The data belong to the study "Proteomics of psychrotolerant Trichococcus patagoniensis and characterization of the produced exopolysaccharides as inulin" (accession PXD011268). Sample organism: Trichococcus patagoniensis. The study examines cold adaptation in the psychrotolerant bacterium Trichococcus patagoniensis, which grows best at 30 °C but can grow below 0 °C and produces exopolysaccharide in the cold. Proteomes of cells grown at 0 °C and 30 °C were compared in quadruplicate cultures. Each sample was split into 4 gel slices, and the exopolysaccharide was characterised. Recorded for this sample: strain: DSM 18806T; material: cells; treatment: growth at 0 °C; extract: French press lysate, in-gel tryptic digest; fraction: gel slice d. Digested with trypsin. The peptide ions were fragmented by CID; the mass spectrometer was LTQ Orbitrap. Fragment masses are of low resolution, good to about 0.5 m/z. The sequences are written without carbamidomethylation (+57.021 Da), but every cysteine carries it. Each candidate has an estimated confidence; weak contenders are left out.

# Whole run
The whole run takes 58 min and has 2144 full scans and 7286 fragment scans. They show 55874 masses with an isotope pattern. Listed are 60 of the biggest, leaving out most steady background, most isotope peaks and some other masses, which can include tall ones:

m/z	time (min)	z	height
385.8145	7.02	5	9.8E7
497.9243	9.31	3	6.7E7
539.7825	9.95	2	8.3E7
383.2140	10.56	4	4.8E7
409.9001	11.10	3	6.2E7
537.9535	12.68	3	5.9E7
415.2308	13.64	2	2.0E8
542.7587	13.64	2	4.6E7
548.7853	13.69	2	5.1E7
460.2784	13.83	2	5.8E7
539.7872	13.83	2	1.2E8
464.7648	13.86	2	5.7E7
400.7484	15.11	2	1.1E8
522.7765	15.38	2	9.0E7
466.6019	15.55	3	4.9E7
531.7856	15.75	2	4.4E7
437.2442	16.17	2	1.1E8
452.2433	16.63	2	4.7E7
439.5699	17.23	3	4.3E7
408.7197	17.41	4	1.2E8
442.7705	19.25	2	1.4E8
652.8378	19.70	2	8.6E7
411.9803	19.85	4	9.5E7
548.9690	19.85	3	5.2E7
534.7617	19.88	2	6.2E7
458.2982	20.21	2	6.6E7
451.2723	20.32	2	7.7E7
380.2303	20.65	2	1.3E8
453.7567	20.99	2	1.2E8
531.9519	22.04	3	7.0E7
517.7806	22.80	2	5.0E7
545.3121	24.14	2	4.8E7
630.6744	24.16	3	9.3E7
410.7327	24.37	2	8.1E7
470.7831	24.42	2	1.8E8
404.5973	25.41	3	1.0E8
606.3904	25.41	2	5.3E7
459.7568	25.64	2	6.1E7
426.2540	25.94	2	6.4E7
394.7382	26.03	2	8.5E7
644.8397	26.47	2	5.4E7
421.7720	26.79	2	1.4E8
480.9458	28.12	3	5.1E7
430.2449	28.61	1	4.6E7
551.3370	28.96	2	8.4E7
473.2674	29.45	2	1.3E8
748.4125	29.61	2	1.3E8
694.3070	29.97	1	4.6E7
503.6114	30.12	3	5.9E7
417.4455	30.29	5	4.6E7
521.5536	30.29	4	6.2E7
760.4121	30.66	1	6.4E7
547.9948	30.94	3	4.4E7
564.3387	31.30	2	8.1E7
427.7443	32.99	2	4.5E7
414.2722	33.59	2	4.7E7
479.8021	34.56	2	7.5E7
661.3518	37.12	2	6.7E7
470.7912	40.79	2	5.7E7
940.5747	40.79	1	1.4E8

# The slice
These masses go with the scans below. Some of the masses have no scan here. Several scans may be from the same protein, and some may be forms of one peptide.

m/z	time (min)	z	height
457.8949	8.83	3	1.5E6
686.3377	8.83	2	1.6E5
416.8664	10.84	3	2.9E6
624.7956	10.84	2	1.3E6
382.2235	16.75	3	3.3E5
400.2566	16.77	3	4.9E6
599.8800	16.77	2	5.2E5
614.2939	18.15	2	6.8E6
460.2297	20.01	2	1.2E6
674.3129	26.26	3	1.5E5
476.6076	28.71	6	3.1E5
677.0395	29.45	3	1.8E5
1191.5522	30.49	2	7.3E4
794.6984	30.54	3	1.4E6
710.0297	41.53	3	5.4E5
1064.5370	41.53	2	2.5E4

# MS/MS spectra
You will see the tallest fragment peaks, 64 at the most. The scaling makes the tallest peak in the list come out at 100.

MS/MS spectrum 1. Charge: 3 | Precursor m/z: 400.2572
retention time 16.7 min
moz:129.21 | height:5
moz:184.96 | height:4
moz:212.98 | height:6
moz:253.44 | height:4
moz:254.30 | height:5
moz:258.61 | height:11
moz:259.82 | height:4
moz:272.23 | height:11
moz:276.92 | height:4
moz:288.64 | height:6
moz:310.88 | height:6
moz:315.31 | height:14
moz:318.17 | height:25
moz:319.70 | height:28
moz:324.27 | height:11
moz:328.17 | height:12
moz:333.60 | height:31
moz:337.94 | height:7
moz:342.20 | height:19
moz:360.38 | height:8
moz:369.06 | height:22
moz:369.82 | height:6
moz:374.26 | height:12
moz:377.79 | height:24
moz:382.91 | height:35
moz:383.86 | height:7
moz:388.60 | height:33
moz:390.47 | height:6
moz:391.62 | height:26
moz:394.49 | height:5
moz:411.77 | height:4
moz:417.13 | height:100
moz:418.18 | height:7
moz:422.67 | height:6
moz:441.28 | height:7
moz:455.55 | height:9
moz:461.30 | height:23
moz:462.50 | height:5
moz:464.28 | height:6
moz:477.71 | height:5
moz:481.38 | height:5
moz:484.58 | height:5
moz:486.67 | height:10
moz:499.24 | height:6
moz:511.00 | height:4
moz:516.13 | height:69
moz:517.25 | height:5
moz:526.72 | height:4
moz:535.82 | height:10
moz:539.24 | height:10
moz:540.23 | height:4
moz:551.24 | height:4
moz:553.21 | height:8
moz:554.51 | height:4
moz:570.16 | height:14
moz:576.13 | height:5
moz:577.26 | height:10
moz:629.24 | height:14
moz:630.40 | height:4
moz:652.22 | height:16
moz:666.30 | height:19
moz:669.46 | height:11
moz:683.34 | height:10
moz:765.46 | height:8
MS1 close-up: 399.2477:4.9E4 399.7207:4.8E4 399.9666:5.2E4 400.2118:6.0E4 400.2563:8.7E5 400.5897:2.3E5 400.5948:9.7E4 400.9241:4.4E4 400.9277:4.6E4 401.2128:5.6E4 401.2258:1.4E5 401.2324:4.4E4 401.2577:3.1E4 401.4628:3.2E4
Best match: KKLAELVVNGK
Assignment confidence: very high
From: UPF0251 protein C8U37_10850 (C8U37_10850, A0A2T5IL03)
Fragment matches:
moz:129.21 | height:5 | ion:n/a
moz:184.96 | height:4 | ion:n/a
moz:212.98 | height:6 | ion:n/a
moz:253.44 | height:4 | ion:n/a
moz:254.30 | height:5 | ion:n/a
moz:258.61 | height:11 | ion:y5^2
moz:259.82 | height:4 | ion:n/a
moz:272.23 | height:11 | ion:n/a
moz:276.92 | height:4 | ion:n/a
moz:288.64 | height:6 | ion:n/a
moz:310.88 | height:6 | ion:n/a
moz:315.31 | height:14 | ion:y6^2
moz:318.17 | height:25 | ion:y3
moz:319.70 | height:28 | ion:n/a
moz:324.27 | height:11 | ion:n/a
moz:328.17 | height:12 | ion:n/a
moz:333.60 | height:31 | ion:b6-H2O^2 or b6-NH3^2
moz:337.94 | height:7 | ion:n/a
moz:342.20 | height:19 | ion:b6^2 or a3
moz:360.38 | height:8 | ion:n/a
moz:369.06 | height:22 | ion:n/a
moz:369.82 | height:6 | ion:n/a
moz:374.26 | height:12 | ion:n/a
moz:377.79 | height:24 | ion:n/a
moz:382.91 | height:35 | ion:b7-H2O^2
moz:383.86 | height:7 | ion:n/a
moz:388.60 | height:33 | ion:n/a
moz:390.47 | height:6 | ion:n/a
moz:391.62 | height:26 | ion:b7^2
moz:394.49 | height:5 | ion:n/a
moz:411.77 | height:4 | ion:n/a
moz:417.13 | height:100 | ion:y4
moz:418.18 | height:7 | ion:y4 13C
moz:422.67 | height:6 | ion:n/a
moz:441.28 | height:7 | ion:n/a
moz:455.55 | height:9 | ion:n/a
moz:461.30 | height:23 | ion:n/a
moz:462.50 | height:5 | ion:n/a
moz:464.28 | height:6 | ion:n/a
moz:477.71 | height:5 | ion:n/a
moz:481.38 | height:5 | ion:n/a
moz:484.58 | height:5 | ion:n/a
moz:486.67 | height:10 | ion:n/a
moz:499.24 | height:6 | ion:n/a
moz:511.00 | height:4 | ion:n/a
moz:516.13 | height:69 | ion:y5
moz:517.25 | height:5 | ion:y5 13C
moz:526.72 | height:4 | ion:n/a
moz:535.82 | height:10 | ion:y10^2
moz:539.24 | height:10 | ion:n/a
moz:540.23 | height:4 | ion:n/a
moz:551.24 | height:4 | ion:n/a
moz:553.21 | height:8 | ion:n/a
moz:554.51 | height:4 | ion:n/a
moz:570.16 | height:14 | ion:b5
moz:576.13 | height:5 | ion:n/a
moz:577.26 | height:10 | ion:n/a
moz:629.24 | height:14 | ion:y6
moz:630.40 | height:4 | ion:y6 13C
moz:652.22 | height:16 | ion:n/a
moz:666.30 | height:19 | ion:n/a
moz:669.46 | height:11 | ion:n/a
moz:683.34 | height:10 | ion:b6
moz:765.46 | height:8 | ion:n/a

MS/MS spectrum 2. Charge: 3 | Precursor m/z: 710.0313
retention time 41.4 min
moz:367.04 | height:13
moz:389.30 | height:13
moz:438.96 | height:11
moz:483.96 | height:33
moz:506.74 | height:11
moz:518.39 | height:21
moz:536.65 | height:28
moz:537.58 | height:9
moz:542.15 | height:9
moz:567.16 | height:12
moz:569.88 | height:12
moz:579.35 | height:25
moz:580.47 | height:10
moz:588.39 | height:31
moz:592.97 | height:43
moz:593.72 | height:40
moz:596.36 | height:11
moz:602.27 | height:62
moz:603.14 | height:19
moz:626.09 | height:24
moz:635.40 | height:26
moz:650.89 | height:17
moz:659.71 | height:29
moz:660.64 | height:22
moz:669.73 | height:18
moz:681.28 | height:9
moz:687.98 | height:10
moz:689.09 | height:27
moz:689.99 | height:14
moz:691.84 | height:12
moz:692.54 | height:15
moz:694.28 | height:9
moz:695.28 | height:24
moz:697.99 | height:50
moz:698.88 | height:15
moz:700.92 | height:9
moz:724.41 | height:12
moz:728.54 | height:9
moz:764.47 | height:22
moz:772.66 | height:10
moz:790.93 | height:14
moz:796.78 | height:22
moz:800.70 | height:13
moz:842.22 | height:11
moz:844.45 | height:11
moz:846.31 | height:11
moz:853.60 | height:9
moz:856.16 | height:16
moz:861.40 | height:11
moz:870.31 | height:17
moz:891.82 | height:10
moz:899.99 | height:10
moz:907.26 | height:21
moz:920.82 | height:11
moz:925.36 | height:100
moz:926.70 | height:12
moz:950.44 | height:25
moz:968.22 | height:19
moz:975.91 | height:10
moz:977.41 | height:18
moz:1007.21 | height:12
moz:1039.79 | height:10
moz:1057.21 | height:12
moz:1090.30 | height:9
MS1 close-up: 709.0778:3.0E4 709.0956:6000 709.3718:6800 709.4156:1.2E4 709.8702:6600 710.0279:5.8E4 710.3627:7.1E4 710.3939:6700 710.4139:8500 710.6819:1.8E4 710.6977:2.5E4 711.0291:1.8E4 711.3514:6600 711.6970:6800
Best match: KPEQIVFM(+15.99)TIDEYETIR
Assignment confidence: very high
From: UPF0251 protein C8U37_10850 (C8U37_10850, A0A2T5IL03)
Fragment matches:
moz:367.04 | height:13 | ion:n/a
moz:389.30 | height:13 | ion:y3
moz:438.96 | height:11 | ion:n/a
moz:483.96 | height:33 | ion:n/a
moz:506.74 | height:11 | ion:n/a
moz:518.39 | height:21 | ion:y4
moz:536.65 | height:28 | ion:n/a
moz:537.58 | height:9 | ion:n/a
moz:542.15 | height:9 | ion:n/a
moz:567.16 | height:12 | ion:n/a
moz:569.88 | height:12 | ion:n/a
moz:579.35 | height:25 | ion:n/a
moz:580.47 | height:10 | ion:n/a
moz:588.39 | height:31 | ion:n/a
moz:592.97 | height:43 | ion:n/a
moz:593.72 | height:40 | ion:n/a
moz:596.36 | height:11 | ion:b5
moz:602.27 | height:62 | ion:b10^2
moz:603.14 | height:19 | ion:n/a
moz:626.09 | height:24 | ion:n/a
moz:635.40 | height:26 | ion:n/a
moz:650.89 | height:17 | ion:n/a
moz:659.71 | height:29 | ion:b11^2
moz:660.64 | height:22 | ion:n/a
moz:669.73 | height:18 | ion:n/a
moz:681.28 | height:9 | ion:y5
moz:687.98 | height:10 | ion:n/a
moz:689.09 | height:27 | ion:n/a
moz:689.99 | height:14 | ion:n/a
moz:691.84 | height:12 | ion:n/a
moz:692.54 | height:15 | ion:n/a
moz:694.28 | height:9 | ion:n/a
moz:695.28 | height:24 | ion:b6
moz:697.99 | height:50 | ion:n/a
moz:698.88 | height:15 | ion:n/a
moz:700.92 | height:9 | ion:n/a
moz:724.41 | height:12 | ion:b12^2
moz:728.54 | height:9 | ion:n/a
moz:764.47 | height:22 | ion:n/a
moz:772.66 | height:10 | ion:n/a
moz:790.93 | height:14 | ion:n/a
moz:796.78 | height:22 | ion:n/a
moz:800.70 | height:13 | ion:n/a
moz:842.22 | height:11 | ion:n/a
moz:844.45 | height:11 | ion:n/a
moz:846.31 | height:11 | ion:n/a
moz:853.60 | height:9 | ion:n/a
moz:856.16 | height:16 | ion:n/a
moz:861.40 | height:11 | ion:n/a
moz:870.31 | height:17 | ion:b14^2
moz:891.82 | height:10 | ion:n/a
moz:899.99 | height:10 | ion:n/a
moz:907.26 | height:21 | ion:n/a
moz:920.82 | height:11 | ion:b15^2
moz:925.36 | height:100 | ion:y7
moz:926.70 | height:12 | ion:n/a
moz:950.44 | height:25 | ion:n/a
moz:968.22 | height:19 | ion:n/a
moz:975.91 | height:10 | ion:n/a
moz:977.41 | height:18 | ion:b16^2
moz:1007.21 | height:12 | ion:n/a
moz:1039.79 | height:10 | ion:n/a
moz:1057.21 | height:12 | ion:n/a
moz:1090.30 | height:9 | ion:n/a

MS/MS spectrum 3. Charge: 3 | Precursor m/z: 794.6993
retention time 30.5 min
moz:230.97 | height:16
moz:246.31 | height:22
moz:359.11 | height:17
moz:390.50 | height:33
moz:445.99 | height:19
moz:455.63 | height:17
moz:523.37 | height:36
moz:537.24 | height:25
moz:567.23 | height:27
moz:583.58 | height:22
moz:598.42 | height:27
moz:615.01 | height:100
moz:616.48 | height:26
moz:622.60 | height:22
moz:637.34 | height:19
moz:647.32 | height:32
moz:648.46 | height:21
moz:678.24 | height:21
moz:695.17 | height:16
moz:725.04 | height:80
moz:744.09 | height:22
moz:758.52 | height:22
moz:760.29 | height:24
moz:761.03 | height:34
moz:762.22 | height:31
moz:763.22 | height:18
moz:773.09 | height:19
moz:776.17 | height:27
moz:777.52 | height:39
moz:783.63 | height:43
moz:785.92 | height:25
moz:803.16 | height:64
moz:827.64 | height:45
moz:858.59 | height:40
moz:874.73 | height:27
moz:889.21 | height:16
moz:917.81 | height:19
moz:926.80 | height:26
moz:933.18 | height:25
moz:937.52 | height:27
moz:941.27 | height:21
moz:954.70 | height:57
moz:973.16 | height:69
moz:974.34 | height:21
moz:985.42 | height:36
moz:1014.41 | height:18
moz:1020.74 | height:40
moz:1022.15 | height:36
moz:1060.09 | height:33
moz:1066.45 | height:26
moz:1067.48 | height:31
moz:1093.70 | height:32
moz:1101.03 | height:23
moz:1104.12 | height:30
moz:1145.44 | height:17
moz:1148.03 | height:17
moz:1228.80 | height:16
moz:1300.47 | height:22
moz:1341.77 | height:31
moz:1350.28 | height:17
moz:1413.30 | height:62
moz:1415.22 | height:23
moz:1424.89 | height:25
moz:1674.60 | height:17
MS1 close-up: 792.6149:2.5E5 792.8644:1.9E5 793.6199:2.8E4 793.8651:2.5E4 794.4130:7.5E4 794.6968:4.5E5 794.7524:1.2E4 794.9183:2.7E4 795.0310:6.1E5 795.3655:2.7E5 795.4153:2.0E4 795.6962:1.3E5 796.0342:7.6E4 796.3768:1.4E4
Best match: LIDQEGFTQEQCAEQMDIAR
Assignment confidence: high
From: UPF0251 protein C8U37_10850 (C8U37_10850, A0A2T5IL03)
Fragment matches:
moz:230.97 | height:16 | ion:n/a
moz:246.31 | height:22 | ion:y2
moz:359.11 | height:17 | ion:y3
moz:390.50 | height:33 | ion:n/a
moz:445.99 | height:19 | ion:n/a
moz:455.63 | height:17 | ion:n/a
moz:523.37 | height:36 | ion:n/a
moz:537.24 | height:25 | ion:n/a
moz:567.23 | height:27 | ion:n/a
moz:583.58 | height:22 | ion:n/a
moz:598.42 | height:27 | ion:n/a
moz:615.01 | height:100 | ion:n/a
moz:616.48 | height:26 | ion:n/a
moz:622.60 | height:22 | ion:n/a
moz:637.34 | height:19 | ion:n/a
moz:647.32 | height:32 | ion:n/a
moz:648.46 | height:21 | ion:n/a
moz:678.24 | height:21 | ion:n/a
moz:695.17 | height:16 | ion:n/a
moz:725.04 | height:80 | ion:b12^2
moz:744.09 | height:22 | ion:n/a
moz:758.52 | height:22 | ion:n/a
moz:760.29 | height:24 | ion:n/a
moz:761.03 | height:34 | ion:b13^2
moz:762.22 | height:31 | ion:n/a
moz:763.22 | height:18 | ion:n/a
moz:773.09 | height:19 | ion:n/a
moz:776.17 | height:27 | ion:n/a
moz:777.52 | height:39 | ion:n/a
moz:783.63 | height:43 | ion:n/a
moz:785.92 | height:25 | ion:n/a
moz:803.16 | height:64 | ion:b7
moz:827.64 | height:45 | ion:n/a
moz:858.59 | height:40 | ion:n/a
moz:874.73 | height:27 | ion:n/a
moz:889.21 | height:16 | ion:b15^2
moz:917.81 | height:19 | ion:n/a
moz:926.80 | height:26 | ion:n/a
moz:933.18 | height:25 | ion:n/a
moz:937.52 | height:27 | ion:n/a
moz:941.27 | height:21 | ion:n/a
moz:954.70 | height:57 | ion:b16^2
moz:973.16 | height:69 | ion:n/a
moz:974.34 | height:21 | ion:n/a
moz:985.42 | height:36 | ion:n/a
moz:1014.41 | height:18 | ion:b9-H2O
moz:1020.74 | height:40 | ion:y17^2
moz:1022.15 | height:36 | ion:n/a
moz:1060.09 | height:33 | ion:b18-H2O^2
moz:1066.45 | height:26 | ion:n/a
moz:1067.48 | height:31 | ion:n/a
moz:1093.70 | height:32 | ion:y9
moz:1101.03 | height:23 | ion:n/a
moz:1104.12 | height:30 | ion:n/a
moz:1145.44 | height:17 | ion:n/a
moz:1148.03 | height:17 | ion:n/a
moz:1228.80 | height:16 | ion:n/a
moz:1300.47 | height:22 | ion:n/a
moz:1341.77 | height:31 | ion:n/a
moz:1350.28 | height:17 | ion:n/a
moz:1413.30 | height:62 | ion:n/a
moz:1415.22 | height:23 | ion:n/a
moz:1424.89 | height:25 | ion:n/a
moz:1674.60 | height:17 | ion:n/a

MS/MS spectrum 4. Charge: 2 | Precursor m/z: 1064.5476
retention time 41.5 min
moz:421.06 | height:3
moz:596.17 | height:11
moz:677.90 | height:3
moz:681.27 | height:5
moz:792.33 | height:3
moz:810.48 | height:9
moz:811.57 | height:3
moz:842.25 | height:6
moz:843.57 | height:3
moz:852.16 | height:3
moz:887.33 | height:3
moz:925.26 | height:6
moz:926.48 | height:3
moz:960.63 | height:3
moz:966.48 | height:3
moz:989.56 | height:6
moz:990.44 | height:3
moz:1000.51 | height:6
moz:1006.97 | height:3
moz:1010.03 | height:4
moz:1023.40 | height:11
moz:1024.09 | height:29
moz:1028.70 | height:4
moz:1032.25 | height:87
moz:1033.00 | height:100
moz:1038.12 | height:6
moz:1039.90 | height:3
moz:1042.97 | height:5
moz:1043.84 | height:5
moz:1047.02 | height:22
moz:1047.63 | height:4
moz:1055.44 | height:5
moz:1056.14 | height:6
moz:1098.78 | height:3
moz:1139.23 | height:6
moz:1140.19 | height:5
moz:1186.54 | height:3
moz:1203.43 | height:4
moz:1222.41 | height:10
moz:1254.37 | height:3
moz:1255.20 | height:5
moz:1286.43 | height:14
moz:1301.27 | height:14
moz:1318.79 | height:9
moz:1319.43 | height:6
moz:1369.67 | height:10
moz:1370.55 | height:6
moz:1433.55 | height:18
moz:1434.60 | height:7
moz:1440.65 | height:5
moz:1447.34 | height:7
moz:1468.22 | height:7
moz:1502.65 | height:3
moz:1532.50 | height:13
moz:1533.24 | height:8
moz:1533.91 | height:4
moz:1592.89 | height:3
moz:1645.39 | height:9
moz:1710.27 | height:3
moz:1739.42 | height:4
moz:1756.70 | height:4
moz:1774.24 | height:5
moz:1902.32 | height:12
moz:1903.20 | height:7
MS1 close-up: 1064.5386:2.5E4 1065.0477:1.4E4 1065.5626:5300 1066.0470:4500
Same neutral mass as scan 2, at another charge and at about the same time. Recurring here: that scan's b5, y5 and y7.
Best match: KPEQIVFM(+15.99)TIDEYETIR
Assignment confidence: very high
From: UPF0251 protein C8U37_10850 (C8U37_10850, A0A2T5IL03)
Fragment matches:
moz:421.06 | height:3 | ion:n/a
moz:596.17 | height:11 | ion:b5
moz:677.90 | height:3 | ion:n/a
moz:681.27 | height:5 | ion:y5
moz:792.33 | height:3 | ion:y6-H2O
moz:810.48 | height:9 | ion:y6
moz:811.57 | height:3 | ion:y6 13C
moz:842.25 | height:6 | ion:b7
moz:843.57 | height:3 | ion:n/a
moz:852.16 | height:3 | ion:n/a
moz:887.33 | height:3 | ion:y14^2
moz:925.26 | height:6 | ion:y7
moz:926.48 | height:3 | ion:n/a
moz:960.63 | height:3 | ion:n/a
moz:966.48 | height:3 | ion:n/a
moz:989.56 | height:6 | ion:b8
moz:990.44 | height:3 | ion:b8 13C
moz:1000.51 | height:6 | ion:y16^2
moz:1006.97 | height:3 | ion:n/a
moz:1010.03 | height:4 | ion:n/a
moz:1023.40 | height:11 | ion:n/a
moz:1024.09 | height:29 | ion:n/a
moz:1028.70 | height:4 | ion:n/a
moz:1032.25 | height:87 | ion:n/a
moz:1033.00 | height:100 | ion:n/a
moz:1038.12 | height:6 | ion:n/a
moz:1039.90 | height:3 | ion:n/a
moz:1042.97 | height:5 | ion:n/a
moz:1043.84 | height:5 | ion:n/a
moz:1047.02 | height:22 | ion:n/a
moz:1047.63 | height:4 | ion:n/a
moz:1055.44 | height:5 | ion:p-H2O^2
moz:1056.14 | height:6 | ion:n/a
moz:1098.78 | height:3 | ion:n/a
moz:1139.23 | height:6 | ion:n/a
moz:1140.19 | height:5 | ion:n/a
moz:1186.54 | height:3 | ion:b10-NH3
moz:1203.43 | height:4 | ion:b10
moz:1222.41 | height:10 | ion:n/a
moz:1254.37 | height:3 | ion:n/a
moz:1255.20 | height:5 | ion:n/a
moz:1286.43 | height:14 | ion:y10
moz:1301.27 | height:14 | ion:n/a
moz:1318.79 | height:9 | ion:b11
moz:1319.43 | height:6 | ion:n/a
moz:1369.67 | height:10 | ion:n/a
moz:1370.55 | height:6 | ion:n/a
moz:1433.55 | height:18 | ion:y11
moz:1434.60 | height:7 | ion:y11 13C
moz:1440.65 | height:5 | ion:n/a
moz:1447.34 | height:7 | ion:n/a
moz:1468.22 | height:7 | ion:n/a
moz:1502.65 | height:3 | ion:n/a
moz:1532.50 | height:13 | ion:y12
moz:1533.24 | height:8 | ion:n/a
moz:1533.91 | height:4 | ion:n/a
moz:1592.89 | height:3 | ion:n/a
moz:1645.39 | height:9 | ion:y13
moz:1710.27 | height:3 | ion:n/a
moz:1739.42 | height:4 | ion:n/a
moz:1756.70 | height:4 | ion:y14-NH3
moz:1774.24 | height:5 | ion:n/a
moz:1902.32 | height:12 | ion:n/a
moz:1903.20 | height:7 | ion:n/a

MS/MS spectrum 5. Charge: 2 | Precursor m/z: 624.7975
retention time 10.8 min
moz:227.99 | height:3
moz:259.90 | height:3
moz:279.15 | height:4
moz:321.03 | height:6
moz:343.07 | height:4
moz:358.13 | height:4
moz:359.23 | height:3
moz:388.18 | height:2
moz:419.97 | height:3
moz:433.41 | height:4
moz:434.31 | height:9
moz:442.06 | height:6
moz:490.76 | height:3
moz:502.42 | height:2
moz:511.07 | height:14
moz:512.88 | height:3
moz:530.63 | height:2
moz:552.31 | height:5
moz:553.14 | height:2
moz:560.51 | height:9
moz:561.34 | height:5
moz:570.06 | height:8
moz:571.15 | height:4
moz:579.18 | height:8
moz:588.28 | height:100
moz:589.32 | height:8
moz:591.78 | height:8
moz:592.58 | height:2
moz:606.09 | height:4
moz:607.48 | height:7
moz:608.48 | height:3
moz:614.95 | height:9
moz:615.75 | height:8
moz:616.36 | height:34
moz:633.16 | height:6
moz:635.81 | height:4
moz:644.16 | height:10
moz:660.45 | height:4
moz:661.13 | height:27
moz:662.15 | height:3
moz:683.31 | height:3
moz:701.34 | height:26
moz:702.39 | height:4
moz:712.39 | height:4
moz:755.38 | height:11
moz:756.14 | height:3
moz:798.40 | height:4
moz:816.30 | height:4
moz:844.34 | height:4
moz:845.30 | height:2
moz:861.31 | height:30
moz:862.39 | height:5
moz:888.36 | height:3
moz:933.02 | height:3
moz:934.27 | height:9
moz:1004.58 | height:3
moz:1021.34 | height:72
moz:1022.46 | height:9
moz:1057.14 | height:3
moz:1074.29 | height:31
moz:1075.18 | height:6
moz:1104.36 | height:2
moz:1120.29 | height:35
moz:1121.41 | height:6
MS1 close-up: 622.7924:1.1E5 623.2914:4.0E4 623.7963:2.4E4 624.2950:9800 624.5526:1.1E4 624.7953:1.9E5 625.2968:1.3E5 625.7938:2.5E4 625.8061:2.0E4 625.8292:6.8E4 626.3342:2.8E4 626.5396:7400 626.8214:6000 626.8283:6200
Best match: KVCCLPSNDR
Assignment confidence: very high
From: UPF0251 protein C8U37_10850 (C8U37_10850, A0A2T5IL03)
Fragment matches:
moz:227.99 | height:3 | ion:b2
moz:259.90 | height:3 | ion:n/a
moz:279.15 | height:4 | ion:n/a
moz:321.03 | height:6 | ion:n/a
moz:343.07 | height:4 | ion:n/a
moz:358.13 | height:4 | ion:n/a
moz:359.23 | height:3 | ion:n/a
moz:388.18 | height:2 | ion:b3
moz:419.97 | height:3 | ion:n/a
moz:433.41 | height:4 | ion:n/a
moz:434.31 | height:9 | ion:n/a
moz:442.06 | height:6 | ion:n/a
moz:490.76 | height:3 | ion:n/a
moz:502.42 | height:2 | ion:n/a
moz:511.07 | height:14 | ion:y8^2
moz:512.88 | height:3 | ion:n/a
moz:530.63 | height:2 | ion:n/a
moz:552.31 | height:5 | ion:n/a
moz:553.14 | height:2 | ion:n/a
moz:560.51 | height:9 | ion:y9^2
moz:561.34 | height:5 | ion:n/a
moz:570.06 | height:8 | ion:n/a
moz:571.15 | height:4 | ion:n/a
moz:579.18 | height:8 | ion:n/a
moz:588.28 | height:100 | ion:y5
moz:589.32 | height:8 | ion:y5 13C
moz:591.78 | height:8 | ion:n/a
moz:592.58 | height:2 | ion:n/a
moz:606.09 | height:4 | ion:n/a
moz:607.48 | height:7 | ion:n/a
moz:608.48 | height:3 | ion:n/a
moz:614.95 | height:9 | ion:n/a
moz:615.75 | height:8 | ion:n/a
moz:616.36 | height:34 | ion:n/a
moz:633.16 | height:6 | ion:n/a
moz:635.81 | height:4 | ion:n/a
moz:644.16 | height:10 | ion:b5-NH3
moz:660.45 | height:4 | ion:n/a
moz:661.13 | height:27 | ion:b5
moz:662.15 | height:3 | ion:b5 13C
moz:683.31 | height:3 | ion:y6-H2O
moz:701.34 | height:26 | ion:y6
moz:702.39 | height:4 | ion:y6 13C
moz:712.39 | height:4 | ion:n/a
moz:755.38 | height:11 | ion:n/a
moz:756.14 | height:3 | ion:n/a
moz:798.40 | height:4 | ion:n/a
moz:816.30 | height:4 | ion:n/a
moz:844.34 | height:4 | ion:y7-NH3
moz:845.30 | height:2 | ion:n/a
moz:861.31 | height:30 | ion:y7
moz:862.39 | height:5 | ion:y7 13C
moz:888.36 | height:3 | ion:n/a
moz:933.02 | height:3 | ion:n/a
moz:934.27 | height:9 | ion:n/a
moz:1004.58 | height:3 | ion:n/a
moz:1021.34 | height:72 | ion:y8
moz:1022.46 | height:9 | ion:y8 13C
moz:1057.14 | height:3 | ion:n/a
moz:1074.29 | height:31 | ion:b9
moz:1075.18 | height:6 | ion:b9 13C
moz:1104.36 | height:2 | ion:n/a
moz:1120.29 | height:35 | ion:y9
moz:1121.41 | height:6 | ion:y9 13C

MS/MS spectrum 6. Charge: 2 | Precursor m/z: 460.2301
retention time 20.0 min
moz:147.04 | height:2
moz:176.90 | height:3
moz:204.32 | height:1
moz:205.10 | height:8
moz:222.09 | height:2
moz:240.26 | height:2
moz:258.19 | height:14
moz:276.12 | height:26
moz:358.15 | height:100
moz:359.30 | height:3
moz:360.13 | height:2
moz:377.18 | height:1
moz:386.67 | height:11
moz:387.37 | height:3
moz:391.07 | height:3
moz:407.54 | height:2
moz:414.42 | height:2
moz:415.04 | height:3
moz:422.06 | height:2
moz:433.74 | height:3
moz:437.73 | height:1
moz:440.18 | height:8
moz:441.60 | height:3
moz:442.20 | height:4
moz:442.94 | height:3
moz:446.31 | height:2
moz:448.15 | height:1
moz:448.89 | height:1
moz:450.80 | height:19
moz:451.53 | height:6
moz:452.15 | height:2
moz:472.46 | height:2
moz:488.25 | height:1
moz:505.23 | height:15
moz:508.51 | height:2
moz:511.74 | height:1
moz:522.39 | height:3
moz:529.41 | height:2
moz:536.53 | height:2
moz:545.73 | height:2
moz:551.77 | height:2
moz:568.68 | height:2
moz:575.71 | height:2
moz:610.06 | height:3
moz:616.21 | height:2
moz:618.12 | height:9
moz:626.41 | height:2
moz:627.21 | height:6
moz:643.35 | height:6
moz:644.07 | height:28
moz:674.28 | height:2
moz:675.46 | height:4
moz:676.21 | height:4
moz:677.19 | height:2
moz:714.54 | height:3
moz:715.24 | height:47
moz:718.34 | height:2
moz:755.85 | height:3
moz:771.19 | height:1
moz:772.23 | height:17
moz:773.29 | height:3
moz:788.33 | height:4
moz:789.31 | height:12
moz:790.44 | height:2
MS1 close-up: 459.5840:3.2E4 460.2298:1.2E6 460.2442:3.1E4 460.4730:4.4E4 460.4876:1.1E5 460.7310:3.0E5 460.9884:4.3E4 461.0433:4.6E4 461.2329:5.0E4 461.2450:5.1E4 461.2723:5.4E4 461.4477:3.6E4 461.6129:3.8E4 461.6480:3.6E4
Best match: FGPLNDEK
Assignment confidence: very high
From: UPF0251 protein C8U37_10850 (C8U37_10850, A0A2T5IL03)
Fragment matches:
moz:147.04 | height:2 | ion:n/a
moz:176.90 | height:3 | ion:a2
moz:204.32 | height:1 | ion:n/a
moz:205.10 | height:8 | ion:b2
moz:222.09 | height:2 | ion:n/a
moz:240.26 | height:2 | ion:n/a
moz:258.19 | height:14 | ion:n/a
moz:276.12 | height:26 | ion:y2
moz:358.15 | height:100 | ion:y6^2
moz:359.30 | height:3 | ion:n/a
moz:360.13 | height:2 | ion:n/a
moz:377.18 | height:1 | ion:n/a
moz:386.67 | height:11 | ion:y7^2
moz:387.37 | height:3 | ion:n/a
moz:391.07 | height:3 | ion:y3
moz:407.54 | height:2 | ion:n/a
moz:414.42 | height:2 | ion:n/a
moz:415.04 | height:3 | ion:b4
moz:422.06 | height:2 | ion:n/a
moz:433.74 | height:3 | ion:n/a
moz:437.73 | height:1 | ion:n/a
moz:440.18 | height:8 | ion:n/a
moz:441.60 | height:3 | ion:n/a
moz:442.20 | height:4 | ion:n/a
moz:442.94 | height:3 | ion:n/a
moz:446.31 | height:2 | ion:n/a
moz:448.15 | height:1 | ion:n/a
moz:448.89 | height:1 | ion:n/a
moz:450.80 | height:19 | ion:n/a
moz:451.53 | height:6 | ion:n/a
moz:452.15 | height:2 | ion:n/a
moz:472.46 | height:2 | ion:n/a
moz:488.25 | height:1 | ion:n/a
moz:505.23 | height:15 | ion:y4
moz:508.51 | height:2 | ion:n/a
moz:511.74 | height:1 | ion:n/a
moz:522.39 | height:3 | ion:n/a
moz:529.41 | height:2 | ion:n/a
moz:536.53 | height:2 | ion:n/a
moz:545.73 | height:2 | ion:n/a
moz:551.77 | height:2 | ion:n/a
moz:568.68 | height:2 | ion:n/a
moz:575.71 | height:2 | ion:n/a
moz:610.06 | height:3 | ion:n/a
moz:616.21 | height:2 | ion:n/a
moz:618.12 | height:9 | ion:y5
moz:626.41 | height:2 | ion:n/a
moz:627.21 | height:6 | ion:b6-NH3
moz:643.35 | height:6 | ion:n/a
moz:644.07 | height:28 | ion:b6
moz:674.28 | height:2 | ion:n/a
moz:675.46 | height:4 | ion:n/a
moz:676.21 | height:4 | ion:n/a
moz:677.19 | height:2 | ion:n/a
moz:714.54 | height:3 | ion:n/a
moz:715.24 | height:47 | ion:y6
moz:718.34 | height:2 | ion:n/a
moz:755.85 | height:3 | ion:n/a
moz:771.19 | height:1 | ion:n/a
moz:772.23 | height:17 | ion:y7
moz:773.29 | height:3 | ion:n/a
moz:788.33 | height:4 | ion:n/a
moz:789.31 | height:12 | ion:n/a
moz:790.44 | height:2 | ion:n/a

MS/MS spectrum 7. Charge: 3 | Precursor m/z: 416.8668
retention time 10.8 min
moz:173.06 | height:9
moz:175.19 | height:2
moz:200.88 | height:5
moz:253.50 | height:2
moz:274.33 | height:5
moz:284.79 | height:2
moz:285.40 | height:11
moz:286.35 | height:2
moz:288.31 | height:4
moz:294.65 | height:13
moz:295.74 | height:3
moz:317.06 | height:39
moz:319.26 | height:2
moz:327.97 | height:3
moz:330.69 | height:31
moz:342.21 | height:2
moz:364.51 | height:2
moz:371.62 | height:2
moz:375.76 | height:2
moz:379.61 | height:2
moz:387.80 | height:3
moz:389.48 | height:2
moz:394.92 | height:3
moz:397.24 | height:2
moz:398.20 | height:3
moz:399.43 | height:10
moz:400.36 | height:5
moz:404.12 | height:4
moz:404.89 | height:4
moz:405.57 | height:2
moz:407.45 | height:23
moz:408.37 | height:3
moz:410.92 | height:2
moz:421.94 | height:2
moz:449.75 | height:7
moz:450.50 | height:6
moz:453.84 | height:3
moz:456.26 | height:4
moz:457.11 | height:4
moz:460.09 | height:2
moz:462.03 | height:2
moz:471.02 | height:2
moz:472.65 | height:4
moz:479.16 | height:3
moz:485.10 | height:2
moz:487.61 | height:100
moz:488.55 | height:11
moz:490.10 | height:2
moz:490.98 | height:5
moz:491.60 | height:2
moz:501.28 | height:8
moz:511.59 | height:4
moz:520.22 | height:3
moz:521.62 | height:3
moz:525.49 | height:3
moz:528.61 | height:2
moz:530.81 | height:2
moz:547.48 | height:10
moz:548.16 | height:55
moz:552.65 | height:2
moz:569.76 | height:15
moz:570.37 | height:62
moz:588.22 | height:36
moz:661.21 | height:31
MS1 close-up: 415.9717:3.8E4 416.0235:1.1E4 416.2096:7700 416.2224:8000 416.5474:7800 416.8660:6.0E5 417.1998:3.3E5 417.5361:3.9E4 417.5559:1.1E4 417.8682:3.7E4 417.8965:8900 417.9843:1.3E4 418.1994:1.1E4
Best match: KVCCLPSNDR
Assignment confidence: very high
From: UPF0251 protein C8U37_10850 (C8U37_10850, A0A2T5IL03)
Fragment matches:
moz:173.06 | height:9 | ion:n/a
moz:175.19 | height:2 | ion:n/a
moz:200.88 | height:5 | ion:n/a
moz:253.50 | height:2 | ion:n/a
moz:274.33 | height:5 | ion:n/a
moz:284.79 | height:2 | ion:n/a
moz:285.40 | height:11 | ion:n/a
moz:286.35 | height:2 | ion:n/a
moz:288.31 | height:4 | ion:n/a
moz:294.65 | height:13 | ion:y5^2
moz:295.74 | height:3 | ion:n/a
moz:317.06 | height:39 | ion:n/a
moz:319.26 | height:2 | ion:n/a
moz:327.97 | height:3 | ion:n/a
moz:330.69 | height:31 | ion:n/a
moz:342.21 | height:2 | ion:n/a
moz:364.51 | height:2 | ion:n/a
moz:371.62 | height:2 | ion:n/a
moz:375.76 | height:2 | ion:n/a
moz:379.61 | height:2 | ion:n/a
moz:387.80 | height:3 | ion:n/a
moz:389.48 | height:2 | ion:n/a
moz:394.92 | height:3 | ion:n/a
moz:397.24 | height:2 | ion:n/a
moz:398.20 | height:3 | ion:n/a
moz:399.43 | height:10 | ion:n/a
moz:400.36 | height:5 | ion:n/a
moz:404.12 | height:4 | ion:y3
moz:404.89 | height:4 | ion:n/a
moz:405.57 | height:2 | ion:n/a
moz:407.45 | height:23 | ion:n/a
moz:408.37 | height:3 | ion:n/a
moz:410.92 | height:2 | ion:n/a
moz:421.94 | height:2 | ion:n/a
moz:449.75 | height:7 | ion:n/a
moz:450.50 | height:6 | ion:n/a
moz:453.84 | height:3 | ion:n/a
moz:456.26 | height:4 | ion:n/a
moz:457.11 | height:4 | ion:n/a
moz:460.09 | height:2 | ion:n/a
moz:462.03 | height:2 | ion:n/a
moz:471.02 | height:2 | ion:n/a
moz:472.65 | height:4 | ion:n/a
moz:479.16 | height:3 | ion:n/a
moz:485.10 | height:2 | ion:n/a
moz:487.61 | height:100 | ion:n/a
moz:488.55 | height:11 | ion:n/a
moz:490.10 | height:2 | ion:n/a
moz:490.98 | height:5 | ion:n/a
moz:491.60 | height:2 | ion:n/a
moz:501.28 | height:8 | ion:n/a
moz:511.59 | height:4 | ion:n/a
moz:520.22 | height:3 | ion:n/a
moz:521.62 | height:3 | ion:n/a
moz:525.49 | height:3 | ion:n/a
moz:528.61 | height:2 | ion:n/a
moz:530.81 | height:2 | ion:n/a
moz:547.48 | height:10 | ion:n/a
moz:548.16 | height:55 | ion:b4
moz:552.65 | height:2 | ion:n/a
moz:569.76 | height:15 | ion:n/a
moz:570.37 | height:62 | ion:n/a
moz:588.22 | height:36 | ion:y5
moz:661.21 | height:31 | ion:b5

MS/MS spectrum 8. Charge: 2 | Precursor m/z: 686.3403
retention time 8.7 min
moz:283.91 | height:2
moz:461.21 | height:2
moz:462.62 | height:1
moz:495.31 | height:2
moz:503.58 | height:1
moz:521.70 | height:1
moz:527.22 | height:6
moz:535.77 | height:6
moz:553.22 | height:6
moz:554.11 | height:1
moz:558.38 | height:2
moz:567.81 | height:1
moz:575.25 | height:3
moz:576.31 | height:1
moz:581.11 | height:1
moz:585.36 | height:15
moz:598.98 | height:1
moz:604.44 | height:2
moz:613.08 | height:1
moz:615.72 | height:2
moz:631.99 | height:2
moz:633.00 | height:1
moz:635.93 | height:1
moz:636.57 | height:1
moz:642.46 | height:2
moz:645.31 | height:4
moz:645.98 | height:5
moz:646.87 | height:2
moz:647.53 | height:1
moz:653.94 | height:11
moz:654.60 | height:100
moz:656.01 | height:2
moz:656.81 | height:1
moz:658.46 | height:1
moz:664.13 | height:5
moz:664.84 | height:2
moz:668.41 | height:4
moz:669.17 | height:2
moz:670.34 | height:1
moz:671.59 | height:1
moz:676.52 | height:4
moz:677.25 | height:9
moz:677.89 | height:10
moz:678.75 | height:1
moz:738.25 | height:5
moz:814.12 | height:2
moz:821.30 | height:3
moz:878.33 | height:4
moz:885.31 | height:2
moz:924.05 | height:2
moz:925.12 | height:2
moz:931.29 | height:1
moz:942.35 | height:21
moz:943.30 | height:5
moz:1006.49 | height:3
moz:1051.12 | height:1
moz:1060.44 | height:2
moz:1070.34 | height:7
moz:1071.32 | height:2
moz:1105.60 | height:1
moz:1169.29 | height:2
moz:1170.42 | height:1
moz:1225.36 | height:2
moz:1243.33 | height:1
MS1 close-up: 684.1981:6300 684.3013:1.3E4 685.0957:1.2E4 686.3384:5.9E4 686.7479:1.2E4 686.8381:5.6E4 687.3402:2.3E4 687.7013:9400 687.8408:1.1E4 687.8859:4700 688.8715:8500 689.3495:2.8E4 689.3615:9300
Best match: TTVQGM(+15.99)YNSARK
Assignment confidence: very high
From: UPF0251 protein C8U37_10850 (C8U37_10850, A0A2T5IL03)
Fragment matches:
moz:283.91 | height:2 | ion:n/a
moz:461.21 | height:2 | ion:n/a
moz:462.62 | height:1 | ion:n/a
moz:495.31 | height:2 | ion:n/a
moz:503.58 | height:1 | ion:n/a
moz:521.70 | height:1 | ion:n/a
moz:527.22 | height:6 | ion:n/a
moz:535.77 | height:6 | ion:y9^2
moz:553.22 | height:6 | ion:n/a
moz:554.11 | height:1 | ion:n/a
moz:558.38 | height:2 | ion:n/a
moz:567.81 | height:1 | ion:n/a
moz:575.25 | height:3 | ion:y5
moz:576.31 | height:1 | ion:y5 13C
moz:581.11 | height:1 | ion:n/a
moz:585.36 | height:15 | ion:y10^2
moz:598.98 | height:1 | ion:n/a
moz:604.44 | height:2 | ion:n/a
moz:613.08 | height:1 | ion:n/a
moz:615.72 | height:2 | ion:n/a
moz:631.99 | height:2 | ion:n/a
moz:633.00 | height:1 | ion:n/a
moz:635.93 | height:1 | ion:n/a
moz:636.57 | height:1 | ion:n/a
moz:642.46 | height:2 | ion:n/a
moz:645.31 | height:4 | ion:n/a
moz:645.98 | height:5 | ion:n/a
moz:646.87 | height:2 | ion:n/a
moz:647.53 | height:1 | ion:n/a
moz:653.94 | height:11 | ion:n/a
moz:654.60 | height:100 | ion:n/a
moz:656.01 | height:2 | ion:n/a
moz:656.81 | height:1 | ion:n/a
moz:658.46 | height:1 | ion:n/a
moz:664.13 | height:5 | ion:n/a
moz:664.84 | height:2 | ion:n/a
moz:668.41 | height:4 | ion:n/a
moz:669.17 | height:2 | ion:n/a
moz:670.34 | height:1 | ion:n/a
moz:671.59 | height:1 | ion:n/a
moz:676.52 | height:4 | ion:n/a
moz:677.25 | height:9 | ion:p-H2O^2
moz:677.89 | height:10 | ion:n/a
moz:678.75 | height:1 | ion:n/a
moz:738.25 | height:5 | ion:y6
moz:814.12 | height:2 | ion:n/a
moz:821.30 | height:3 | ion:n/a
moz:878.33 | height:4 | ion:n/a
moz:885.31 | height:2 | ion:y7
moz:924.05 | height:2 | ion:n/a
moz:925.12 | height:2 | ion:n/a
moz:931.29 | height:1 | ion:n/a
moz:942.35 | height:21 | ion:y8
moz:943.30 | height:5 | ion:y8 13C
moz:1006.49 | height:3 | ion:n/a
moz:1051.12 | height:1 | ion:n/a
moz:1060.44 | height:2 | ion:n/a
moz:1070.34 | height:7 | ion:y9
moz:1071.32 | height:2 | ion:y9 13C
moz:1105.60 | height:1 | ion:n/a
moz:1169.29 | height:2 | ion:n/a
moz:1170.42 | height:1 | ion:n/a
moz:1225.36 | height:2 | ion:n/a
moz:1243.33 | height:1 | ion:n/a

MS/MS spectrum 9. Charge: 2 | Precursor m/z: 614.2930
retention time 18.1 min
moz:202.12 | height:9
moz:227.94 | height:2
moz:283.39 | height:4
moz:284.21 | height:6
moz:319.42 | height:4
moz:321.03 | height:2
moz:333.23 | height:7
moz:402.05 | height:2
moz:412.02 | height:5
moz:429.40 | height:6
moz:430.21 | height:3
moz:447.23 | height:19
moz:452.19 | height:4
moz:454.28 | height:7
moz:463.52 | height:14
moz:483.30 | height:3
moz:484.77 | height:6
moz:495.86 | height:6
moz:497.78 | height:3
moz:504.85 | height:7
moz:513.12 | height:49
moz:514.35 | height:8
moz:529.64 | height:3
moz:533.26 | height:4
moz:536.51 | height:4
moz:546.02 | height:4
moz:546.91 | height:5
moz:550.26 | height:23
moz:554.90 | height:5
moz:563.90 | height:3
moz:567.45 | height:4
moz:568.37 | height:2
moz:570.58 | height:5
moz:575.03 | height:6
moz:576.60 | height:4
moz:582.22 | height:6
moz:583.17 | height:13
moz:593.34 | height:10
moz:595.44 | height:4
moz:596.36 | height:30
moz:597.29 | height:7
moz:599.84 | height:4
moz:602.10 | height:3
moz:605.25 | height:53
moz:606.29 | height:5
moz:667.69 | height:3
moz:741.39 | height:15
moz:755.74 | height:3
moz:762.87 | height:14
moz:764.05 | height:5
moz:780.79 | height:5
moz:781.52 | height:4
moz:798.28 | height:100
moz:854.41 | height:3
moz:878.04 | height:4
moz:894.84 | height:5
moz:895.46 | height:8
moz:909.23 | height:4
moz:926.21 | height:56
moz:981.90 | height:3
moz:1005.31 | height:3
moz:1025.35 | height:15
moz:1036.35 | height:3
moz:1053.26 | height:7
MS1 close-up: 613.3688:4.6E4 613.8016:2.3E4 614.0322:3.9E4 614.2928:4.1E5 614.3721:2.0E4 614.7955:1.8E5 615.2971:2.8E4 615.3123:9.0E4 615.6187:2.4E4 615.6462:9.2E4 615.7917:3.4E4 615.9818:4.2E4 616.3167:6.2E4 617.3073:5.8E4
Against scan 8, this peptide measures about 144.09 Da lighter. Moved by the same mass, divided by the ion's charge: that scan's y7 to 741.39 (y6 here), y8 to 798.28 (y7 here), y9 to 926.21 (y8 here), y9^2 to 463.52 (y8^2 here), y10^2 to 513.12 (y9^2 here).
Best match: TTVQGMYNSAR
Assignment confidence: very high
From: UPF0251 protein C8U37_10850 (C8U37_10850, A0A2T5IL03)
Fragment matches:
moz:202.12 | height:9 | ion:n/a
moz:227.94 | height:2 | ion:n/a
moz:283.39 | height:4 | ion:n/a
moz:284.21 | height:6 | ion:b3-H2O
moz:319.42 | height:4 | ion:n/a
moz:321.03 | height:2 | ion:n/a
moz:333.23 | height:7 | ion:y3
moz:402.05 | height:2 | ion:n/a
moz:412.02 | height:5 | ion:n/a
moz:429.40 | height:6 | ion:n/a
moz:430.21 | height:3 | ion:n/a
moz:447.23 | height:19 | ion:y4
moz:452.19 | height:4 | ion:n/a
moz:454.28 | height:7 | ion:n/a
moz:463.52 | height:14 | ion:y8^2
moz:483.30 | height:3 | ion:n/a
moz:484.77 | height:6 | ion:n/a
moz:495.86 | height:6 | ion:n/a
moz:497.78 | height:3 | ion:n/a
moz:504.85 | height:7 | ion:n/a
moz:513.12 | height:49 | ion:y9^2
moz:514.35 | height:8 | ion:n/a
moz:529.64 | height:3 | ion:n/a
moz:533.26 | height:4 | ion:n/a
moz:536.51 | height:4 | ion:n/a
moz:546.02 | height:4 | ion:n/a
moz:546.91 | height:5 | ion:n/a
moz:550.26 | height:23 | ion:n/a
moz:554.90 | height:5 | ion:n/a
moz:563.90 | height:3 | ion:n/a
moz:567.45 | height:4 | ion:n/a
moz:568.37 | height:2 | ion:n/a
moz:570.58 | height:5 | ion:n/a
moz:575.03 | height:6 | ion:n/a
moz:576.60 | height:4 | ion:n/a
moz:582.22 | height:6 | ion:n/a
moz:583.17 | height:13 | ion:n/a
moz:593.34 | height:10 | ion:y5-NH3
moz:595.44 | height:4 | ion:n/a
moz:596.36 | height:30 | ion:n/a
moz:597.29 | height:7 | ion:n/a
moz:599.84 | height:4 | ion:n/a
moz:602.10 | height:3 | ion:n/a
moz:605.25 | height:53 | ion:p-H2O^2
moz:606.29 | height:5 | ion:n/a
moz:667.69 | height:3 | ion:n/a
moz:741.39 | height:15 | ion:y6
moz:755.74 | height:3 | ion:n/a
moz:762.87 | height:14 | ion:n/a
moz:764.05 | height:5 | ion:n/a
moz:780.79 | height:5 | ion:n/a
moz:781.52 | height:4 | ion:n/a
moz:798.28 | height:100 | ion:y7
moz:854.41 | height:3 | ion:n/a
moz:878.04 | height:4 | ion:n/a
moz:894.84 | height:5 | ion:n/a
moz:895.46 | height:8 | ion:b8
moz:909.23 | height:4 | ion:n/a
moz:926.21 | height:56 | ion:y8
moz:981.90 | height:3 | ion:n/a
moz:1005.31 | height:3 | ion:n/a
moz:1025.35 | height:15 | ion:y9
moz:1036.35 | height:3 | ion:b10-NH3
moz:1053.26 | height:7 | ion:n/a

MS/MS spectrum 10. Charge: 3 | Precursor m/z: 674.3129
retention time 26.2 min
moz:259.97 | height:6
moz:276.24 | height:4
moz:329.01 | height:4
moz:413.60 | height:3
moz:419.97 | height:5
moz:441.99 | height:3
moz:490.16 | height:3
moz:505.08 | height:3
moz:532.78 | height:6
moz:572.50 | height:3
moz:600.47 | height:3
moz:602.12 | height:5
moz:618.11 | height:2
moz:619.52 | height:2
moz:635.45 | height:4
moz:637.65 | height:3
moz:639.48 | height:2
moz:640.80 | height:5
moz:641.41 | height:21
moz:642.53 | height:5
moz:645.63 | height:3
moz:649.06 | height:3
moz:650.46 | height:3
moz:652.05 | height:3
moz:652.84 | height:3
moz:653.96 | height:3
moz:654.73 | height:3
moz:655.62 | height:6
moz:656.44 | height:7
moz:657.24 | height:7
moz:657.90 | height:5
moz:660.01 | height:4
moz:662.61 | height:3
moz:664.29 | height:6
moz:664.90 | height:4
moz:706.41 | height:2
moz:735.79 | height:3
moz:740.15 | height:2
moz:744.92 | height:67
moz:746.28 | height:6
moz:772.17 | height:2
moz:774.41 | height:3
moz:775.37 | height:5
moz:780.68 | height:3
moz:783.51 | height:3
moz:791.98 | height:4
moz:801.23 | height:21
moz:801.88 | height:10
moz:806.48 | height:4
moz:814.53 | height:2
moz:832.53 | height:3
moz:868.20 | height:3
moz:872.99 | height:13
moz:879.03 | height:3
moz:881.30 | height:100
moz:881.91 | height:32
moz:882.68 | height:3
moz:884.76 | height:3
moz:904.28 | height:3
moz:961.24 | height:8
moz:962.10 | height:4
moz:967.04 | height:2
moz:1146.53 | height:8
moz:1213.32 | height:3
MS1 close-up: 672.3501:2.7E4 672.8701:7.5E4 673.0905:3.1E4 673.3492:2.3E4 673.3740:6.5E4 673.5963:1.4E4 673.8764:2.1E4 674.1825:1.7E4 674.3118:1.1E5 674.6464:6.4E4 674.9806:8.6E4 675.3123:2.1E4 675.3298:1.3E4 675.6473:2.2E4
Against scan 6, this peptide measures about 1101.47 Da heavier. Shared peaks include scan 6's y4, y5 and y7.
Best match: VCCLPSNDRFGPLNDEK
Assignment confidence: very high
From: UPF0251 protein C8U37_10850 (C8U37_10850, A0A2T5IL03)
Fragment matches:
moz:259.97 | height:6 | ion:b2
moz:276.24 | height:4 | ion:n/a
moz:329.01 | height:4 | ion:n/a
moz:413.60 | height:3 | ion:n/a
moz:419.97 | height:5 | ion:b3
moz:441.99 | height:3 | ion:n/a
moz:490.16 | height:3 | ion:n/a
moz:505.08 | height:3 | ion:y4
moz:532.78 | height:6 | ion:n/a
moz:572.50 | height:3 | ion:n/a
moz:600.47 | height:3 | ion:n/a
moz:602.12 | height:5 | ion:n/a
moz:618.11 | height:2 | ion:y5
moz:619.52 | height:2 | ion:n/a
moz:635.45 | height:4 | ion:n/a
moz:637.65 | height:3 | ion:n/a
moz:639.48 | height:2 | ion:n/a
moz:640.80 | height:5 | ion:n/a
moz:641.41 | height:21 | ion:y16^3
moz:642.53 | height:5 | ion:n/a
moz:645.63 | height:3 | ion:n/a
moz:649.06 | height:3 | ion:n/a
moz:650.46 | height:3 | ion:n/a
moz:652.05 | height:3 | ion:n/a
moz:652.84 | height:3 | ion:y11^2
moz:653.96 | height:3 | ion:n/a
moz:654.73 | height:3 | ion:n/a
moz:655.62 | height:6 | ion:n/a
moz:656.44 | height:7 | ion:n/a
moz:657.24 | height:7 | ion:n/a
moz:657.90 | height:5 | ion:n/a
moz:660.01 | height:4 | ion:n/a
moz:662.61 | height:3 | ion:n/a
moz:664.29 | height:6 | ion:n/a
moz:664.90 | height:4 | ion:n/a
moz:706.41 | height:2 | ion:n/a
moz:735.79 | height:3 | ion:n/a
moz:740.15 | height:2 | ion:n/a
moz:744.92 | height:67 | ion:y13^2
moz:746.28 | height:6 | ion:n/a
moz:772.17 | height:2 | ion:y7
moz:774.41 | height:3 | ion:n/a
moz:775.37 | height:5 | ion:n/a
moz:780.68 | height:3 | ion:n/a
moz:783.51 | height:3 | ion:n/a
moz:791.98 | height:4 | ion:n/a
moz:801.23 | height:21 | ion:y14^2
moz:801.88 | height:10 | ion:n/a
moz:806.48 | height:4 | ion:n/a
moz:814.53 | height:2 | ion:n/a
moz:832.53 | height:3 | ion:n/a
moz:868.20 | height:3 | ion:n/a
moz:872.99 | height:13 | ion:n/a
moz:879.03 | height:3 | ion:n/a
moz:881.30 | height:100 | ion:y15^2
moz:881.91 | height:32 | ion:n/a
moz:882.68 | height:3 | ion:n/a
moz:884.76 | height:3 | ion:n/a
moz:904.28 | height:3 | ion:n/a
moz:961.24 | height:8 | ion:y16^2
moz:962.10 | height:4 | ion:n/a
moz:967.04 | height:2 | ion:n/a
moz:1146.53 | height:8 | ion:n/a
moz:1213.32 | height:3 | ion:n/a

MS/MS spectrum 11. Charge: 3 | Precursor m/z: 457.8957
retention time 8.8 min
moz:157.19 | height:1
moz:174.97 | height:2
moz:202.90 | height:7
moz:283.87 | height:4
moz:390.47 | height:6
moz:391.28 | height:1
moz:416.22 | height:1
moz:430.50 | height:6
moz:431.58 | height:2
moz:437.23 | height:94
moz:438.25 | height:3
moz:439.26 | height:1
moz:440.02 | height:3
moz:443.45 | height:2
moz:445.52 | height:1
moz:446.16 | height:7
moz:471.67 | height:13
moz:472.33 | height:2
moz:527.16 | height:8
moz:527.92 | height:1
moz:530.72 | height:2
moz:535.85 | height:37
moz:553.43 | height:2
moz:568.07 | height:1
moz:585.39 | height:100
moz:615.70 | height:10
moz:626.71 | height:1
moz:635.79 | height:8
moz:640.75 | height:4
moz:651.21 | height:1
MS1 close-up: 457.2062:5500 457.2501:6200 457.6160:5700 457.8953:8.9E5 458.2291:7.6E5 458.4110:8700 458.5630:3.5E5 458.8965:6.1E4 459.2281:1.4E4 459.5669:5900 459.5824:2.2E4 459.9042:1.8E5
Best match: TTVQGM(+15.99)YNSARK
Assignment confidence: high
From: UPF0251 protein C8U37_10850 (C8U37_10850, A0A2T5IL03)
Fragment matches:
moz:157.19 | height:1 | ion:n/a
moz:174.97 | height:2 | ion:a2
moz:202.90 | height:7 | ion:n/a
moz:283.87 | height:4 | ion:n/a
moz:390.47 | height:6 | ion:n/a
moz:391.28 | height:1 | ion:n/a
moz:416.22 | height:1 | ion:n/a
moz:430.50 | height:6 | ion:n/a
moz:431.58 | height:2 | ion:n/a
moz:437.23 | height:94 | ion:n/a
moz:438.25 | height:3 | ion:n/a
moz:439.26 | height:1 | ion:n/a
moz:440.02 | height:3 | ion:n/a
moz:443.45 | height:2 | ion:n/a
moz:445.52 | height:1 | ion:n/a
moz:446.16 | height:7 | ion:n/a
moz:471.67 | height:13 | ion:y8^2
moz:472.33 | height:2 | ion:n/a
moz:527.16 | height:8 | ion:n/a
moz:527.92 | height:1 | ion:n/a
moz:530.72 | height:2 | ion:n/a
moz:535.85 | height:37 | ion:y9^2
moz:553.43 | height:2 | ion:n/a
moz:568.07 | height:1 | ion:n/a
moz:585.39 | height:100 | ion:y10^2
moz:615.70 | height:10 | ion:n/a
moz:626.71 | height:1 | ion:n/a
moz:635.79 | height:8 | ion:y11^2
moz:640.75 | height:4 | ion:n/a
moz:651.21 | height:1 | ion:n/a

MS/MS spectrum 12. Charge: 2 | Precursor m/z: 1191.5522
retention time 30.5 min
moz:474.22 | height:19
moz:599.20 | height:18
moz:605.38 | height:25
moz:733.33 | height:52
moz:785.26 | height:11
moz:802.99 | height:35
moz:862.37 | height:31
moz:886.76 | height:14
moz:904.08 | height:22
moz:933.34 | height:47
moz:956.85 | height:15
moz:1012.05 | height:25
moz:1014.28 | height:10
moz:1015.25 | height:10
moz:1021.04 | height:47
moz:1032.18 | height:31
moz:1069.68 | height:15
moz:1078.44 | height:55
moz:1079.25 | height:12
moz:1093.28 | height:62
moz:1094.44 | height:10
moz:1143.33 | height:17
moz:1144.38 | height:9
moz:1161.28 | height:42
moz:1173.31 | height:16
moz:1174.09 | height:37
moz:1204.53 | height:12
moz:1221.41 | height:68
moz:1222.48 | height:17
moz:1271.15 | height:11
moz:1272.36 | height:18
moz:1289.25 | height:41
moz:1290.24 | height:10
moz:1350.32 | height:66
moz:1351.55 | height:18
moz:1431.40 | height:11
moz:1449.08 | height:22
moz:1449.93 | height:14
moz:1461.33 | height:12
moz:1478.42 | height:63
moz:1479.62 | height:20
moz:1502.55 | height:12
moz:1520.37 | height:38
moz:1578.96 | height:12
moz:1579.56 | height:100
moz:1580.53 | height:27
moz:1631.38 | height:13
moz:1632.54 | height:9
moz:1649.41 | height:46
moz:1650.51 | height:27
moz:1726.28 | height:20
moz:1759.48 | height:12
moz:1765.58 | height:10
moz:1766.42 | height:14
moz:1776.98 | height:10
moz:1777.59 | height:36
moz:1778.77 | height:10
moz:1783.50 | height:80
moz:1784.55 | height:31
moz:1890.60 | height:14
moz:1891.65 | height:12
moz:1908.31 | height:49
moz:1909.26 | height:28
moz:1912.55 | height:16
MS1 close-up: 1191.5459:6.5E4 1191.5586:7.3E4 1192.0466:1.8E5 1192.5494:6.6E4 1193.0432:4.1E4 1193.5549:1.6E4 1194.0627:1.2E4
The same neutral mass as scan 3, in a different charge state and at about the same time. Recurring here: that scan's b7, y9 and y17^2.
Best match: LIDQEGFTQEQCAEQMDIAR
Assignment confidence: very high
From: UPF0251 protein C8U37_10850 (C8U37_10850, A0A2T5IL03)
Fragment matches:
moz:474.22 | height:19 | ion:y4
moz:599.20 | height:18 | ion:b5
moz:605.38 | height:25 | ion:n/a
moz:733.33 | height:52 | ion:y6
moz:785.26 | height:11 | ion:b7-H2O
moz:802.99 | height:35 | ion:b7
moz:862.37 | height:31 | ion:y7
moz:886.76 | height:14 | ion:n/a
moz:904.08 | height:22 | ion:b8
moz:933.34 | height:47 | ion:y8
moz:956.85 | height:15 | ion:y16^2
moz:1012.05 | height:25 | ion:n/a
moz:1014.28 | height:10 | ion:b9-H2O
moz:1015.25 | height:10 | ion:n/a
moz:1021.04 | height:47 | ion:y17^2
moz:1032.18 | height:31 | ion:b9
moz:1069.68 | height:15 | ion:n/a
moz:1078.44 | height:55 | ion:y18^2
moz:1079.25 | height:12 | ion:n/a
moz:1093.28 | height:62 | ion:y9
moz:1094.44 | height:10 | ion:y9 13C
moz:1143.33 | height:17 | ion:b10-H2O
moz:1144.38 | height:9 | ion:n/a
moz:1161.28 | height:42 | ion:b10
moz:1173.31 | height:16 | ion:n/a
moz:1174.09 | height:37 | ion:n/a
moz:1204.53 | height:12 | ion:n/a
moz:1221.41 | height:68 | ion:y10
moz:1222.48 | height:17 | ion:y10 13C
moz:1271.15 | height:11 | ion:n/a
moz:1272.36 | height:18 | ion:b11-NH3
moz:1289.25 | height:41 | ion:b11
moz:1290.24 | height:10 | ion:b11 13C
moz:1350.32 | height:66 | ion:y11
moz:1351.55 | height:18 | ion:n/a
moz:1431.40 | height:11 | ion:b12-H2O
moz:1449.08 | height:22 | ion:n/a
moz:1449.93 | height:14 | ion:n/a
moz:1461.33 | height:12 | ion:y12-NH3
moz:1478.42 | height:63 | ion:y12
moz:1479.62 | height:20 | ion:y12 13C
moz:1502.55 | height:12 | ion:b13-H2O
moz:1520.37 | height:38 | ion:b13
moz:1578.96 | height:12 | ion:n/a
moz:1579.56 | height:100 | ion:y13
moz:1580.53 | height:27 | ion:y13 13C
moz:1631.38 | height:13 | ion:b14-H2O
moz:1632.54 | height:9 | ion:n/a
moz:1649.41 | height:46 | ion:b14
moz:1650.51 | height:27 | ion:b14 13C
moz:1726.28 | height:20 | ion:y14
moz:1759.48 | height:12 | ion:b15-H2O
moz:1765.58 | height:10 | ion:y15-H2O
moz:1766.42 | height:14 | ion:n/a
moz:1776.98 | height:10 | ion:n/a
moz:1777.59 | height:36 | ion:b15
moz:1778.77 | height:10 | ion:b15 13C
moz:1783.50 | height:80 | ion:y15
moz:1784.55 | height:31 | ion:y15 13C
moz:1890.60 | height:14 | ion:b16-H2O
moz:1891.65 | height:12 | ion:n/a
moz:1908.31 | height:49 | ion:n/a
moz:1909.26 | height:28 | ion:n/a
moz:1912.55 | height:16 | ion:y16

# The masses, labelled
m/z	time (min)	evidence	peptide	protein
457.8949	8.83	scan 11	TTVQGM(+15.99)YNSARK	UPF0251 protein C8U37_10850 (A0A2T5IL03)
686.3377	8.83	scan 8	TTVQGM(+15.99)YNSARK	UPF0251 protein C8U37_10850 (A0A2T5IL03)
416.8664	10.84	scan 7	KVCCLPSNDR	UPF0251 protein C8U37_10850 (A0A2T5IL03)
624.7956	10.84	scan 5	KVCCLPSNDR	UPF0251 protein C8U37_10850 (A0A2T5IL03)
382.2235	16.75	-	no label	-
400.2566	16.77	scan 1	KKLAELVVNGK	UPF0251 protein C8U37_10850 (A0A2T5IL03)
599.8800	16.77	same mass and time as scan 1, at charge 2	KKLAELVVNGK	UPF0251 protein C8U37_10850 (A0A2T5IL03)
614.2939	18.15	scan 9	TTVQGMYNSAR	UPF0251 protein C8U37_10850 (A0A2T5IL03)
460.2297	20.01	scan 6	FGPLNDEK	UPF0251 protein C8U37_10850 (A0A2T5IL03)
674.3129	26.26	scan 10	VCCLPSNDRFGPLNDEK	UPF0251 protein C8U37_10850 (A0A2T5IL03)
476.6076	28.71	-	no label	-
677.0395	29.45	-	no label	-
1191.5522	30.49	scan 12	LIDQEGFTQEQCAEQMDIAR	UPF0251 protein C8U37_10850 (A0A2T5IL03)
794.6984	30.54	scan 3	LIDQEGFTQEQCAEQMDIAR	UPF0251 protein C8U37_10850 (A0A2T5IL03)
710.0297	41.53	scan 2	KPEQIVFM(+15.99)TIDEYETIR	UPF0251 protein C8U37_10850 (A0A2T5IL03)
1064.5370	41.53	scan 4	KPEQIVFM(+15.99)TIDEYETIR	UPF0251 protein C8U37_10850 (A0A2T5IL03)

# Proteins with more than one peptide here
- Scans 1, 2, 3, 4, 5, 6, 7, 8, 9, 10, 11 and 12: 8 peptides of UPF0251 protein C8U37_10850 (C8U37_10850, A0A2T5IL03). These scans cover residues 9-85 of its 149 residues.